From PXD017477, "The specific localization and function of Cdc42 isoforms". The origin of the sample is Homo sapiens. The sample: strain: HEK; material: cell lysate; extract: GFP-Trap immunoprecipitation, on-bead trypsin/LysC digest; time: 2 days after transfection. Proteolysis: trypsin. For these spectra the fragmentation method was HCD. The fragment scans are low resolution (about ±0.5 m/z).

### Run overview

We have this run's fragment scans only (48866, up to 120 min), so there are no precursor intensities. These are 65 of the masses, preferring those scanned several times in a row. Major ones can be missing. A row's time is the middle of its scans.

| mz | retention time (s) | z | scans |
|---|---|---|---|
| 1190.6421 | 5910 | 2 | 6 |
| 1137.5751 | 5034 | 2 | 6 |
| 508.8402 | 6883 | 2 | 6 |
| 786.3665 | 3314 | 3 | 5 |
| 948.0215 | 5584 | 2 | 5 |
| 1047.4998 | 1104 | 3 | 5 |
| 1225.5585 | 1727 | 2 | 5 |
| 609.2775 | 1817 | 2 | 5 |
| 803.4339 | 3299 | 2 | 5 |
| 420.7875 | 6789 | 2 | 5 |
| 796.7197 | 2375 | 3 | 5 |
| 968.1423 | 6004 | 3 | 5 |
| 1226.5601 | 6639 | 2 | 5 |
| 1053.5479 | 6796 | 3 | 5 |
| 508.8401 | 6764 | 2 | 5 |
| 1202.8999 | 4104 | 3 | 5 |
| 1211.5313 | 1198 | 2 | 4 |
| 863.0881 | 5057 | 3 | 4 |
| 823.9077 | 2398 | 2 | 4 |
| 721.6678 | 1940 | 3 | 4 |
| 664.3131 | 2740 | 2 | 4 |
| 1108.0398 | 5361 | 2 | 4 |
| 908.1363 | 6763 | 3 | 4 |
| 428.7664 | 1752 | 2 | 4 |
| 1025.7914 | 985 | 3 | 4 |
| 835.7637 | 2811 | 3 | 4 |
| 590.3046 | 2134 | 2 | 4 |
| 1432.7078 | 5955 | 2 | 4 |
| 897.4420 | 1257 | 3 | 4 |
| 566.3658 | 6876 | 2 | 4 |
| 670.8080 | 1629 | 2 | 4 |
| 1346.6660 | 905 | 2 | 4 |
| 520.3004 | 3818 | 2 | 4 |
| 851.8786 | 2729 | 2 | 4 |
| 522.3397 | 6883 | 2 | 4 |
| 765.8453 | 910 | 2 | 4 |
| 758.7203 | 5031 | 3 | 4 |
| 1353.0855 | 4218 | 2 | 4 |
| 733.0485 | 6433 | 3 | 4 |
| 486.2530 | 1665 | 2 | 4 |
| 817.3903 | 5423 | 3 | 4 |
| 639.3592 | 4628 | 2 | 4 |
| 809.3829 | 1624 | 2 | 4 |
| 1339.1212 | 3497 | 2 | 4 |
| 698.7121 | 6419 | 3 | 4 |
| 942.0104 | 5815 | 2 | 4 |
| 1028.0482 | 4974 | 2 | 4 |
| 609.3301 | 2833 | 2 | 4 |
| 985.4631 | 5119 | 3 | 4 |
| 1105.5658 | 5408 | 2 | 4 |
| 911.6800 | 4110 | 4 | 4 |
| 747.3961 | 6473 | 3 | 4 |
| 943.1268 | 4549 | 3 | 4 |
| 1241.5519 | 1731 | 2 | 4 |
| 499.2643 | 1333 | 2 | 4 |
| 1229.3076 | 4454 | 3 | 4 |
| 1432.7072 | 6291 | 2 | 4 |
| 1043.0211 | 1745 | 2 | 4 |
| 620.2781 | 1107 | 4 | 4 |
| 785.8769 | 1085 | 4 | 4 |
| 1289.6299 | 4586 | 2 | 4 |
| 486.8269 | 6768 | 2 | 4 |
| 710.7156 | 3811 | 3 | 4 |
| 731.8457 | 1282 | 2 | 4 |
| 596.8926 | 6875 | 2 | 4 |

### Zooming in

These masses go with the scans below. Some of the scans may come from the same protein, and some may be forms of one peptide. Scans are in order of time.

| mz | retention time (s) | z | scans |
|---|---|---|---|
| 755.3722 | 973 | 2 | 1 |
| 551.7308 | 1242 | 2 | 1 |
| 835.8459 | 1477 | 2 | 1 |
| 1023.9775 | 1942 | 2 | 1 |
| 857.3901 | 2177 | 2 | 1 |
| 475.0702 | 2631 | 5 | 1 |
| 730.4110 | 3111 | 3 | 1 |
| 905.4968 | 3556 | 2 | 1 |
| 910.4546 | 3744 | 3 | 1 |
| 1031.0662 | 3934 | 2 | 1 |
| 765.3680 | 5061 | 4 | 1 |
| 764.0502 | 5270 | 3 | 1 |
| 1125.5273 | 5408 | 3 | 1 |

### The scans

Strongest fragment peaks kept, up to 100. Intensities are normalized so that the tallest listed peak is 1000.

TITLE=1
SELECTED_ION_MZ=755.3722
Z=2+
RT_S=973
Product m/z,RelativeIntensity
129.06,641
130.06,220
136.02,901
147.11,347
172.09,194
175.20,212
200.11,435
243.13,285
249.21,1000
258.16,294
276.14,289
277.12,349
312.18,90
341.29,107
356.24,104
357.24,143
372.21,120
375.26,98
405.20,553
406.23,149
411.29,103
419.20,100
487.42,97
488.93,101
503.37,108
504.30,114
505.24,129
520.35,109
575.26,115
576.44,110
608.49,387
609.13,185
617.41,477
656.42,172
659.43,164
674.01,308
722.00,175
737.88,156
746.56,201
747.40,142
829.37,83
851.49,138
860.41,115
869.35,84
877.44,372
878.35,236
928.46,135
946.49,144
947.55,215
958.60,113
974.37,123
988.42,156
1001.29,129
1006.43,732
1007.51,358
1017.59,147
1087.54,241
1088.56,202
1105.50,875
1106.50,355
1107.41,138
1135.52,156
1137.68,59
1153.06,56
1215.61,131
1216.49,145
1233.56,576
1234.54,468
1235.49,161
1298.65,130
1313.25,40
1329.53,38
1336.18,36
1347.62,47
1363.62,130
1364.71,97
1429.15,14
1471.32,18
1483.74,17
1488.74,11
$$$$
Assignment: YLQVECDRQVEK, probability 90%
Protein: Conserved oligomeric Golgi complex subunit 4 (COG4, Q9H9E3)
Fragment annotation: 249.21 a2, 1105.50 y9, 1006.43 y8, 129.06 y1-H2O, 1233.56 y10, 405.20 b3, 617.41 y10²⁺, 877.44 y7, 1106.50 y9 iso1, 277.12 b2, 147.11 y1, 674.01 y11²⁺, 258.16 y2-H2O, 276.14 y2, 1087.54 y9-H2O, 878.35 y7 iso1, 1088.56 y9-H2O iso1, 746.56 precursor-H2O²⁺, 659.43 y5, 988.42 y8-H2O, 1135.52 b9, 406.23 b3 iso1, 1216.49 b10-H2O or y10-NH3, 357.24 y3-H2O, 1215.61 y10-H2O, 1363.62 b11, 860.41 y7-NH3, 504.30 b4, 503.37 y4, 375.26 y3, 1364.71 b11 iso1, 1329.53 y11-NH3

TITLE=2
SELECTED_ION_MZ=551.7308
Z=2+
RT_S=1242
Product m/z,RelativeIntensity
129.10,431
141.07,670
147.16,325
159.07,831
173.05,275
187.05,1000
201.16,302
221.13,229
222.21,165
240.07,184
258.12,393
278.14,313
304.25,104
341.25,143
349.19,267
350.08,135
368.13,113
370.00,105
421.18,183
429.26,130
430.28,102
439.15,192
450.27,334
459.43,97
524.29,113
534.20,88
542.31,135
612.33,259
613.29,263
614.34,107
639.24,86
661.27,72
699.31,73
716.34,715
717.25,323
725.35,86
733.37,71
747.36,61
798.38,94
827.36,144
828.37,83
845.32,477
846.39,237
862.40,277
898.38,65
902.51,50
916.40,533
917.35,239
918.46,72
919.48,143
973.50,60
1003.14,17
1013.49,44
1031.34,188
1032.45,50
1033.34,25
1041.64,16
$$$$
Assignment: ADAECYTAMK, probability 90%
Protein: Erlin-2 (ERLIN2, O94905)
Fragment annotation: 187.05 b2, 159.07 a2, 716.34 y6, 916.40 y8, 845.32 y7, 129.10 y1-H2O, 258.12 b3, 450.27 y4, 147.16 y1, 717.25 y6 iso1, 278.14 y2, 349.19 y3, 613.29 y5, 917.35 y8 iso1, 846.39 y7 iso1, 1031.34 y9, 240.07 b3-H2O, 827.36 y7-H2O, 614.34 y5 iso1, 699.31 y6-NH3, 898.38 y8-H2O, 1032.45 y9 iso1, 1013.49 y9-H2O

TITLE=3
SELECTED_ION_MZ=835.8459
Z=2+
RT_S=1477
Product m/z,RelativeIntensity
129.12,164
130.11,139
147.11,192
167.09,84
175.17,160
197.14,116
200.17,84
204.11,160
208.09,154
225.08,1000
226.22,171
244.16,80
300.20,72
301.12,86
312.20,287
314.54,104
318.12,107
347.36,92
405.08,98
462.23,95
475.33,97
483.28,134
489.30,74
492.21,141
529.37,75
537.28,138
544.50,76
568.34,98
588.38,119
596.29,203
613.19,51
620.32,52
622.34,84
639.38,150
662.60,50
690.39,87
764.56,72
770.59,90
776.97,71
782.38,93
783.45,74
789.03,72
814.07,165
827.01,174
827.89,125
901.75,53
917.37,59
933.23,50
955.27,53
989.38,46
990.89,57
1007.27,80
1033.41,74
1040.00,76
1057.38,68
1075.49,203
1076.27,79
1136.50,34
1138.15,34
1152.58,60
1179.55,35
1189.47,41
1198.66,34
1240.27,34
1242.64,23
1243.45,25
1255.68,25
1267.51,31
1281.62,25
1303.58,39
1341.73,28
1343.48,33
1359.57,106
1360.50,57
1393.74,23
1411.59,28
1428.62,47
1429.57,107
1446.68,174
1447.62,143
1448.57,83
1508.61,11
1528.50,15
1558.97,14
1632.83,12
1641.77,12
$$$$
Assignment: SHSGNISCMDFSSNGK, probability 90%
Protein: Transducin beta-like protein 2 (TBL2, Q9Y4P3)
Fragment annotation: 225.08 b2, 312.20 b3, 596.29 b6, 1075.49 y10, 147.11 y1, 1446.68 y14, 827.01 precursor-H2O²⁺, 129.12 y1-H2O, 204.11 y2, 208.09 b2-NH3, 639.38 y6, 1447.62 y14 iso1, 492.21 y5, 483.28 b5, 197.14 a2, 318.12 y3, 1429.57 y14-NH3, 1359.57 y13, 568.34 a6, 405.08 y4, 301.12 y3-NH3, 622.34 y6-NH3, 300.20 y3-H2O, 1057.38 y10-H2O, 917.37 b9, 1360.50 y13 iso1, 1428.62 y14-H2O, 1179.55 b11

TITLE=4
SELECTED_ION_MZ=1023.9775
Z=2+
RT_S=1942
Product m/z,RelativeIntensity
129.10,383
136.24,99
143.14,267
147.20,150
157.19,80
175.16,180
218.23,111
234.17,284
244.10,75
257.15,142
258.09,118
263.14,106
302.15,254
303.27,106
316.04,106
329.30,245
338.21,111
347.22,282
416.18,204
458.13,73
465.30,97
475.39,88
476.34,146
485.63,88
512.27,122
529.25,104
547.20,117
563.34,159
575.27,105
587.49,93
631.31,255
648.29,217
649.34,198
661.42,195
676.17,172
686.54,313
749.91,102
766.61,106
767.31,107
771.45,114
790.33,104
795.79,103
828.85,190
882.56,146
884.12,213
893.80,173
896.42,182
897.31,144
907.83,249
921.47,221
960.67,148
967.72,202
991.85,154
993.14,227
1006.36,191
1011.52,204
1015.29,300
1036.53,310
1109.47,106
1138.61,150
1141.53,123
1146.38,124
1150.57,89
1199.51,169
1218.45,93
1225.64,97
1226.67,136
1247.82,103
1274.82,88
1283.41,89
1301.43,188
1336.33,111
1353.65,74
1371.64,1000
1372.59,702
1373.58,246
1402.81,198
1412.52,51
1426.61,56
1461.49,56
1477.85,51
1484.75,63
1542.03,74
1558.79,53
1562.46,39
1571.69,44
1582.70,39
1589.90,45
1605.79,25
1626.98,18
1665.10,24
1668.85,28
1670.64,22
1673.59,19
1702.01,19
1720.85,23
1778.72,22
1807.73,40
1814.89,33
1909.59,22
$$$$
Assignment: FDENGLPTHDMEGKELSK, probability 99%
Protein: Cysteine--tRNA ligase, cytoplasmic (CARS1, P49589)
Fragment annotation: 1371.64 y12, 1372.59 y12 iso1, 129.10 y1-H2O, 686.54 y12²⁺, 1036.53 y9, 1015.29 precursor-H2O²⁺, 234.17 y2, 347.22 y3, 329.30 y3-H2O, 921.47 y8, 648.29 a6, 884.12 y16-H2O²⁺, 1011.52 b9, 661.42 y6, 676.17 b6, 563.34 b5, 147.20 y1, 476.34 y4, 771.45 y14²⁺, 263.14 b2, 1109.47 b10-NH3, 790.33 y7, 587.49 y10²⁺, 1353.65 y12-H2O, 458.13 y4-H2O, 1484.75 y13, 1426.61 b13-NH3, 1571.69 b14

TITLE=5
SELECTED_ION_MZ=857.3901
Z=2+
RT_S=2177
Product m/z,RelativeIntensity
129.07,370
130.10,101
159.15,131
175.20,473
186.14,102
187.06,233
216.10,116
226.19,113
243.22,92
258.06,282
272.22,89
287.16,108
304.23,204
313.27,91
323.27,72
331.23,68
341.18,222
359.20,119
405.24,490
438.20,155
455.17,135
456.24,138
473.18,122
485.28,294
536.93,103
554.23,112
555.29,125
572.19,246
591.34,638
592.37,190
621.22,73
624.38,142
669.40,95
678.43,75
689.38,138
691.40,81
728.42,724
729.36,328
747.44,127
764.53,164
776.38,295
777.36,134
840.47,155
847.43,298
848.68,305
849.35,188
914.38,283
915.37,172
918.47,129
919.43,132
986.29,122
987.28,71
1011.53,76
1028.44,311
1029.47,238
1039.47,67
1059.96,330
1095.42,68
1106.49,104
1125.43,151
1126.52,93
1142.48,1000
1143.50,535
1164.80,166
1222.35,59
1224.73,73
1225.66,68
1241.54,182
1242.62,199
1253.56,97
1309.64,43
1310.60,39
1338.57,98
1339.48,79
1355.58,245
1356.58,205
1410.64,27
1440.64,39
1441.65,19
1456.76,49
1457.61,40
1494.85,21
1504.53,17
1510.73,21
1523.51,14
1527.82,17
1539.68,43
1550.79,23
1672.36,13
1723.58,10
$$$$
Assignment: ADATNVNNWHWTER, probability 99%
Protein: Activator of 90 kDa heat shock protein ATPase homolog 1 (AHSA1, O95433)
Fragment annotation: 1142.48 y8, 728.42 y5, 591.34 y4, 1143.50 y8 iso1, 405.24 y3, 175.20 y1, 729.36 y5 iso1, 1028.44 y7, 848.68 precursor-H2O²⁺, 914.38 y6, 258.06 b3, 572.19 b6, 1355.58 y10, 1029.47 y7 iso1, 187.06 b2, 341.18 b4-H2O, 1356.58 y10 iso1, 304.23 y2, 592.37 y4 iso1, 1241.54 y9, 915.37 y6 iso1, 764.53 y12²⁺, 1125.43 y8-NH3, 456.24 b5-NH3, 455.17 b5-H2O, 555.29 b6-NH3, 986.29 b9, 473.18 b5, 359.20 b4, 554.23 b6-H2O, 287.16 y2-NH3, 1106.49 b10-NH3, 1338.57 y10-NH3, 669.40 y10-H2O²⁺ or b7-NH3, 1126.52 y8-NH3 iso1, 1339.48 y10-NH3 iso1, 1011.53 y7-NH3, 678.43 y10²⁺, 621.22 y9²⁺, 987.28 b9 iso1, 331.23 a4, 1095.42 a10, 1456.76 y11, 1309.64 b11, 1539.68 b13, 1457.61 y11 iso1, 1310.60 b11 iso1, 1410.64 b12, 1510.73 y12-NH3

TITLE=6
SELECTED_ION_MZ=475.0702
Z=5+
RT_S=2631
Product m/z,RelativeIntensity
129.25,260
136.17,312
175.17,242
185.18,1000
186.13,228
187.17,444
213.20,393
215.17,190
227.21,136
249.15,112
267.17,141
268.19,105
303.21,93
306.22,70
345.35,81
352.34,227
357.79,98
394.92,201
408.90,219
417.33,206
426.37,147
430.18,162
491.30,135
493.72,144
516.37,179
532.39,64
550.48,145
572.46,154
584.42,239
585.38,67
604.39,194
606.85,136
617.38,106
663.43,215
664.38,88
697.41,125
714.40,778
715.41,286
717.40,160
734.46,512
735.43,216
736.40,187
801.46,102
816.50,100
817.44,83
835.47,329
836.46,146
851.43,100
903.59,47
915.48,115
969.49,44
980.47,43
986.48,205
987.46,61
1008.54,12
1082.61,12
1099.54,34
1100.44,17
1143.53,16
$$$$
Assignment: VIGKPAHLIVSLYEHPSINQR, probability 99%
Protein: Kinetochore-associated protein 1 (KNTC1, P50748)
Fragment annotation: 185.18 a2, 714.40 y6, 213.20 b2, 136.17 immonium Y, 715.41 y6 iso1, 175.17 y1, 352.34 b7²⁺, 408.90 b8²⁺, 417.33 y3, 572.46 y9²⁺, 426.37 y7²⁺, 697.41 y6-NH3, 617.38 y5, 816.50 b8, 851.43 y7, 357.79 y6²⁺, 303.21 y2, 903.59 y15²⁺, 980.47 y8, 1099.54 b20²⁺, 1143.53 y9

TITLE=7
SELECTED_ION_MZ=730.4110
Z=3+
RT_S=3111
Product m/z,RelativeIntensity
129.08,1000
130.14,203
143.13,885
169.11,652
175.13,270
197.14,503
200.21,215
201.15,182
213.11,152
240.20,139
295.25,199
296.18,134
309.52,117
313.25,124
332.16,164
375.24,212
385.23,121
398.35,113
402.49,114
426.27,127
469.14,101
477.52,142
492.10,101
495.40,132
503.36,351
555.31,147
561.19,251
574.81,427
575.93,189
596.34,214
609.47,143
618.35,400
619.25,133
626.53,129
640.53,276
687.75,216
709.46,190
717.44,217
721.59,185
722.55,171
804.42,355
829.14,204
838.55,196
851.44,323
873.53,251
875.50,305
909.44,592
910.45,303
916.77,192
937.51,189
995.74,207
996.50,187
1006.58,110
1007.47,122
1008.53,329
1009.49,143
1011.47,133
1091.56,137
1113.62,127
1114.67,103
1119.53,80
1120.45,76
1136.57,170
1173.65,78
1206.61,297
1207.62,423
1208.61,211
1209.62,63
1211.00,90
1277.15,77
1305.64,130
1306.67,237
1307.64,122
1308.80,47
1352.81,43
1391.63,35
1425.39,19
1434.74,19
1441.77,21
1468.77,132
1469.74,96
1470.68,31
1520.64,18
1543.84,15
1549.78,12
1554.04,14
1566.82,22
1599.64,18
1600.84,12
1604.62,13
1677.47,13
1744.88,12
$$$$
Assignment: KALIEAEKVAQVAEITYGQK, probability 99%
Protein: Erlin-2 (ERLIN2, O94905)
Fragment annotation: 129.08 y1-H2O, 909.44 y8, 1207.62 y11, 1008.53 y9, 910.45 y8 iso1, 873.53 y16-H2O²⁺, 1306.67 y12, 687.75 y19³⁺, 200.21 b2, 596.34 y5, 1208.61 y11 iso1, 995.74 y18²⁺, 295.25 b3-H2O, 838.55 y7, 709.46 y6, 1136.57 y10, 332.16 y3, 555.31 b5, 1009.49 y9 iso1, 626.53 y17³⁺ or b6, 426.27 b4, 313.25 b3, 1307.64 y12 iso1, 492.10 b9²⁺, 1119.53 y10-NH3, 1434.74 y13

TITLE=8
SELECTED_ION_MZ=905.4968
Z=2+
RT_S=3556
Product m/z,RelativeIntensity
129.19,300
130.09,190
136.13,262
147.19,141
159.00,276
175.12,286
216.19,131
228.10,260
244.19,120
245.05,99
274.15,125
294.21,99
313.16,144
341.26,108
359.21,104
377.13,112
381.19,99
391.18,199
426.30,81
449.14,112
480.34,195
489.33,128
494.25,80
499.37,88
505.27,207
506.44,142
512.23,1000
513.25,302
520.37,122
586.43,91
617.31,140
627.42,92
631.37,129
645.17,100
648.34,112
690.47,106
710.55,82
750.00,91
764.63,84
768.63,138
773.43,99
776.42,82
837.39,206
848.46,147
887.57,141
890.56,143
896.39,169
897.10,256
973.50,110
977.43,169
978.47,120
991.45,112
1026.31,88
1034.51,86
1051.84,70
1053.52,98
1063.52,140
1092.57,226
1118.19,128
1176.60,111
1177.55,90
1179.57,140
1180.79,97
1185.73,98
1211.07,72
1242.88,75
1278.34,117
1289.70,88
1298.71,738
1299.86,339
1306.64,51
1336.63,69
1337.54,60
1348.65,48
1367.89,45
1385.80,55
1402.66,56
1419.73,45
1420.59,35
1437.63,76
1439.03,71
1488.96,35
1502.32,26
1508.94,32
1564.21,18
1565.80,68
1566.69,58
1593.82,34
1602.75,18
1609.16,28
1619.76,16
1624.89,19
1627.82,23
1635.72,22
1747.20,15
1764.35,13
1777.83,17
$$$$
Assignment: VQYLLLSRPIDYSSR, probability 99%
Protein: Kinetochore-associated protein 1 (KNTC1, P50748)
Fragment annotation: 512.23 y4, 1298.71 b11, 1299.86 b11 iso1, 513.25 y4 iso1, 175.12 y1, 136.13 immonium Y, 228.10 b2, 837.39 y7, 391.18 b3, 896.39 precursor-H2O²⁺, 617.31 b5, 1063.52 y9-NH3, 1176.60 y10-NH3, 973.50 b8, 1053.52 b9-NH3, 1177.55 y10-NH3 iso1, 1289.70 y11-NH3, 710.55 y12²⁺, 494.25 y4-H2O, 1565.80 y13-NH3, 1566.69 y13-NH3 iso1, 1402.66 y12-NH3, 1306.64 y11, 1419.73 y12, 1420.59 y12 iso1, 1635.72 b14

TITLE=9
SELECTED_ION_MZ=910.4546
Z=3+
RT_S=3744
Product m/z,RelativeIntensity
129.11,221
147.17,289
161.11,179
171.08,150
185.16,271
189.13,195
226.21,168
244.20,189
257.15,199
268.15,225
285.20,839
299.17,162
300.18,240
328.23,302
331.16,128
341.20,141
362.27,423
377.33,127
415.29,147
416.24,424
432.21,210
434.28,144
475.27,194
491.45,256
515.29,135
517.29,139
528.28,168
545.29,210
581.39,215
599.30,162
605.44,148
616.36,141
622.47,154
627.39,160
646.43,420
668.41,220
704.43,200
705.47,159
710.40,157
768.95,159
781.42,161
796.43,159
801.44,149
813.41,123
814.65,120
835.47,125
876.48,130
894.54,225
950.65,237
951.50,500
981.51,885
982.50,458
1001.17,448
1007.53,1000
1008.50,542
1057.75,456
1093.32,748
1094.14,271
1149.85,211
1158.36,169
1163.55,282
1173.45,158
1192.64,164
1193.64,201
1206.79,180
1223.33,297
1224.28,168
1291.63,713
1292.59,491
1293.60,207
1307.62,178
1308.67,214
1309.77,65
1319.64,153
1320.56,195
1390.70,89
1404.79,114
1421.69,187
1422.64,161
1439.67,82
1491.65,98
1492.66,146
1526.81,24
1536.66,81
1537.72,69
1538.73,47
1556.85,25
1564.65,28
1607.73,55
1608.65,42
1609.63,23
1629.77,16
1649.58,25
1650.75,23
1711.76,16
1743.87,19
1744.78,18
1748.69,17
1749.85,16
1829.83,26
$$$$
Assignment: FHMVDGNVSGEFTDLVPEKHIVMK, probability 99%
Protein: Activator of 90 kDa heat shock protein ATPase homolog 1 (AHSA1, O95433)
Fragment annotation: 981.51 y8, 285.20 b2, 1291.63 y23²⁺, 982.50 y8 iso1, 416.24 b3, 1223.33 y22²⁺, 147.17 y1, 491.45 y8²⁺, 129.11 y1-H2O, 1308.67 y11, 1193.64 y10, 257.15 a2, 1320.56 b12, 189.13 y3²⁺, 1421.69 b13, 1422.64 b13 iso1, 627.39 y5, 768.95 b14²⁺, 1173.45 b11, 801.44 b7, 515.29 b4, 377.33 y3, 1536.66 b14, 1537.72 b14 iso1, 1309.77 y11 iso1, 1829.83 y16, 1649.58 b15, 1556.85 y13, 1650.75 b15 iso1, 1748.69 b16, 1749.85 b16 iso1

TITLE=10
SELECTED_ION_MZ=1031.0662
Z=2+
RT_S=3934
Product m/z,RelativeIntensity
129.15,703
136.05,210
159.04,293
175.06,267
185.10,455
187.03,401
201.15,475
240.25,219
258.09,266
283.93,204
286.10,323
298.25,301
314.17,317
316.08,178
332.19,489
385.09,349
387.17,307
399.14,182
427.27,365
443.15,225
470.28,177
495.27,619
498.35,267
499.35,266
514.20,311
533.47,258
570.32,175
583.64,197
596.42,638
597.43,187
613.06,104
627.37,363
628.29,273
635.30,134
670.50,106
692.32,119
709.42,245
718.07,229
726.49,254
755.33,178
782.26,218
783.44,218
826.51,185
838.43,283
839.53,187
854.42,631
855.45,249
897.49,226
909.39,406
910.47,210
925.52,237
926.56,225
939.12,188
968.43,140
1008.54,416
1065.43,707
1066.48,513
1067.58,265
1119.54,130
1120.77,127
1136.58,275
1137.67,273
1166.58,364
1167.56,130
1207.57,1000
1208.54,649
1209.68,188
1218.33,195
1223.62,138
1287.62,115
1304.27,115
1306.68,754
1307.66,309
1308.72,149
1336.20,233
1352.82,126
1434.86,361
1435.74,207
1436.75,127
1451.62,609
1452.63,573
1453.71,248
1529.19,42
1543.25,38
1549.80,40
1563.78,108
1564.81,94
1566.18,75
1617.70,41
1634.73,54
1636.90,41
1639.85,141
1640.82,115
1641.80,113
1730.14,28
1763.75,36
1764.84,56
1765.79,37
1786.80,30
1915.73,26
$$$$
Against scan 7, the neutral mass is about 128.09 Da lighter. Recurring here: that scan's y6, y7, y8, y9, y10, y11, y12 and y13. Moved by the same mass: that scan's b3 to 185.10 (b2 here), b4 to 298.25 (b3 here), b5 to 427.27 (b4 here).
Assignment: ALIEAEKVAQVAEITYGQK, probability 99%
Protein: Erlin-2 (ERLIN2, O94905)
Fragment annotation: 1207.57 y11, 1306.68 y12, 129.15 y1-H2O, 1208.54 y11 iso1, 596.42 y5, 854.42 b8, 495.27 y4, 332.19 y3, 185.10 b2, 1008.54 y9, 909.39 y8, 427.27 b4, 627.37 b6, 1434.86 y13, 314.17 y3-H2O, 1307.66 y12 iso1, 298.25 b3, 838.43 y7, 1136.58 y10, 498.35 b5, 258.09 y2-NH3, 855.45 b8 iso1, 709.42 y6, 925.52 b9, 718.07 y13²⁺, 897.49 a9, 136.05 immonium Y, 910.47 y8 iso1, 1435.74 y13 iso1, 939.12 y17²⁺, 597.43 y5 iso1, 839.53 y7 iso1, 826.51 a8, 755.33 b7, 470.28 a5, 1223.62 b12, 1119.54 y10-NH3, 1352.82 b13, 692.32 y6-NH3, 1563.78 y14, 1564.81 y14 iso1, 1634.73 y15, 1617.70 y15-NH3, 1549.80 b15-NH3, 1763.75 y16, 1786.80 b17

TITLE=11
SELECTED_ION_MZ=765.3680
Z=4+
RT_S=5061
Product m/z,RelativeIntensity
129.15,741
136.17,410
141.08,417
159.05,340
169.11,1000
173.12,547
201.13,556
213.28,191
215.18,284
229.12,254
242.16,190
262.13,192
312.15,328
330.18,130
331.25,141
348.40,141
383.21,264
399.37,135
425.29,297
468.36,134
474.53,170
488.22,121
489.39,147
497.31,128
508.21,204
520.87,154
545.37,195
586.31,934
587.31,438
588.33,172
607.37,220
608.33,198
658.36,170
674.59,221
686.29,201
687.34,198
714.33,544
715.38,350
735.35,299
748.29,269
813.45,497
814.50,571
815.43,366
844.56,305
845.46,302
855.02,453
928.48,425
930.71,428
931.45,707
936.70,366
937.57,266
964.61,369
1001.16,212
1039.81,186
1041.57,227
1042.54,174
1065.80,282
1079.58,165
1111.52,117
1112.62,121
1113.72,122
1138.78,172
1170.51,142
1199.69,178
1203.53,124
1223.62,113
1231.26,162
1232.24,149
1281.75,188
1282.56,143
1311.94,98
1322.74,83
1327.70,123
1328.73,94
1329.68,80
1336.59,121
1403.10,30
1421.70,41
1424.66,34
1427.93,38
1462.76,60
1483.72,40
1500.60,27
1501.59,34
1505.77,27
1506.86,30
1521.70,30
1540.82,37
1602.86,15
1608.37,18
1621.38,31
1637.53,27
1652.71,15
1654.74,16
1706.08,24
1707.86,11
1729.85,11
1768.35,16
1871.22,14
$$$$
Assignment: APVDITGQFEKWGEEEAELNKNFYDK with an M+1 precursor, probability 95%
Protein: Cysteine--tRNA ligase, cytoplasmic (CARS1, P49589)
Fragment annotation: 169.11 b2, 129.15 y1-H2O, 814.50 y6, 855.02 y21³⁺, 928.48 y7, 141.08 a2, 136.17 immonium Y, 936.70 y15²⁺, 815.43 y6 iso1, 159.05 immonium W, 844.56 b15²⁺, 425.29 y3, 1065.80 b19²⁺, 383.21 b4, 1041.57 y8, 686.29 y5, 262.13 y2, 213.28 y3²⁺, 1281.75 y21²⁺, 1042.54 y8 iso1, 1138.78 y18²⁺, 1231.26 y20²⁺, 1170.51 y9, 468.36 a5, 1113.72 b20-H2O²⁺, 1223.62 y10-H2O, 1540.82 b14-H2O

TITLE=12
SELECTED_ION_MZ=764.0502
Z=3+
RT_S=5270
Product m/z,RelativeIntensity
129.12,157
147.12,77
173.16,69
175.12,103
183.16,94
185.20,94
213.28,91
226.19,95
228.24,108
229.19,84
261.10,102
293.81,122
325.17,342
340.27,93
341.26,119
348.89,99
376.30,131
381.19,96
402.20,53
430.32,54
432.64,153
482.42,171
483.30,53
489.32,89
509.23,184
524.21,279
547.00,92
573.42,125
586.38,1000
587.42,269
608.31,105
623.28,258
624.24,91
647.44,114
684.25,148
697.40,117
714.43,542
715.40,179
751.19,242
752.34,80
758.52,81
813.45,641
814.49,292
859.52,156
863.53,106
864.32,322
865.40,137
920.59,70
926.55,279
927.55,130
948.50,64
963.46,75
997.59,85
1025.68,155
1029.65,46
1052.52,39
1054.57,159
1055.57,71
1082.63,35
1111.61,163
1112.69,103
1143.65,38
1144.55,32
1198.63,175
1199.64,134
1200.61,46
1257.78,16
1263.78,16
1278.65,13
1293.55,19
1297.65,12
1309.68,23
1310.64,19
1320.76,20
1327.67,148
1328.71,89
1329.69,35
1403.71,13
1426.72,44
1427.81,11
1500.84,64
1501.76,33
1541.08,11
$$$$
Assignment: no reliable match

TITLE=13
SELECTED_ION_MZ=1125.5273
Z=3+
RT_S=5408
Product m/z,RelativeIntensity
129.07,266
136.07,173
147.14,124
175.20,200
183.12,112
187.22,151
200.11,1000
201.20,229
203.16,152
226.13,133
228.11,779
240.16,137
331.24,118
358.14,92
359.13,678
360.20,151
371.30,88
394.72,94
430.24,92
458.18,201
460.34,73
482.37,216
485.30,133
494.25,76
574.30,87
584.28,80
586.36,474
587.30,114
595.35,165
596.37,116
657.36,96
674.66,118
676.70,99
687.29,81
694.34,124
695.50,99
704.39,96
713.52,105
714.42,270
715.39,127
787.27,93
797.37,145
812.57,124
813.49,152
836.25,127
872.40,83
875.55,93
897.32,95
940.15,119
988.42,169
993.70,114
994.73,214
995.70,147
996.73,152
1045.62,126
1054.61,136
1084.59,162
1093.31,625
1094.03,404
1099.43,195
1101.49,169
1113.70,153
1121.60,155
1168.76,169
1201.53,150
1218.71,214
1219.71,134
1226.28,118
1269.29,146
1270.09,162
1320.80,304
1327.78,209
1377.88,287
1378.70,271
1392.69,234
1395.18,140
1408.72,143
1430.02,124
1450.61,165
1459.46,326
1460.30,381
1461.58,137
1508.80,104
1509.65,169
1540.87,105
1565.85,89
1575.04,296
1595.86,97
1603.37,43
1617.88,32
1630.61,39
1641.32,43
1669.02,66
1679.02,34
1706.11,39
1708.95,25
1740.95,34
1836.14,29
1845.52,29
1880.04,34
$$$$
Assignment: NIMVYNCTTGSTNPFHWGEVEYHVISTFK, probability 90%
Protein: Fatty acyl-CoA reductase 1 (FAR1, Q8WVX9)
Fragment annotation: 200.11 a2, 228.11 b2, 359.13 b3, 1459.46 y25²⁺, 1320.80 y23²⁺, 1377.88 y24²⁺, 129.07 y1-H2O, 482.37 y4, 1218.71 y21²⁺, 458.18 b4, 136.07 immonium Y, 988.42 y16²⁺, 595.35 y5, 813.49 y7-H2O or b15-H2O²⁺, 360.20 b3 iso1, 1269.29 y22²⁺, 1408.72 y12, 1045.62 y17²⁺, 694.34 y6, 147.14 y1, 940.15 y15²⁺, 331.24 a3, 1508.80 y26²⁺, 430.24 a4, 1630.61 y28²⁺

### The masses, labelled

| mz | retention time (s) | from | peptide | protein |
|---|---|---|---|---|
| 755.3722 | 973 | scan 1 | YLQVECDRQVEK | COG4 |
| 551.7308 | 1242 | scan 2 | ADAECYTAMK | ERLIN2 |
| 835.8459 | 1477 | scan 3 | SHSGNISCMDFSSNGK | TBL2 |
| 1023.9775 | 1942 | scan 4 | FDENGLPTHDMEGKELSK | CARS1 |
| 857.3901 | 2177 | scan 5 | ADATNVNNWHWTER | AHSA1 |
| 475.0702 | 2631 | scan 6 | VIGKPAHLIVSLYEHPSINQR | KNTC1 |
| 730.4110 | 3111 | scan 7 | KALIEAEKVAQVAEITYGQK | ERLIN2 |
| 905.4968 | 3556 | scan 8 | VQYLLLSRPIDYSSR | KNTC1 |
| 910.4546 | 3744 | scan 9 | FHMVDGNVSGEFTDLVPEKHIVMK | AHSA1 |
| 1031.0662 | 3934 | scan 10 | ALIEAEKVAQVAEITYGQK | ERLIN2 |
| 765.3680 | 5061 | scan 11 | APVDITGQFEKWGEEEAELNKNFYDK with an M+1 precursor | CARS1 |
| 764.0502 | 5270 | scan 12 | unknown | - |
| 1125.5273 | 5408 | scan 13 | NIMVYNCTTGSTNPFHWGEVEYHVISTFK | FAR1 |

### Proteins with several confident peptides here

- Scans 2, 7 and 10: 3 peptides of Erlin-2 (ERLIN2, O94905). These scans cover residues 213-232 and 258-267 of its 339 residues.
- Scans 4 and 11: 2 peptides of Cysteine--tRNA ligase, cytoplasmic (CARS1, P49589). These scans cover residues 472-497 and 701-718 of its 748 residues.
- Scans 5 and 9: 2 peptides of Activator of 90 kDa heat shock protein ATPase homolog 1 (AHSA1, O95433). These scans cover residues 17-30 and 250-273 of its 338 residues.
- Scans 6 and 8: 2 peptides of Kinetochore-associated protein 1 (KNTC1, P50748). These scans cover residues 1765-1785 and 1849-1863 of its 2209 residues.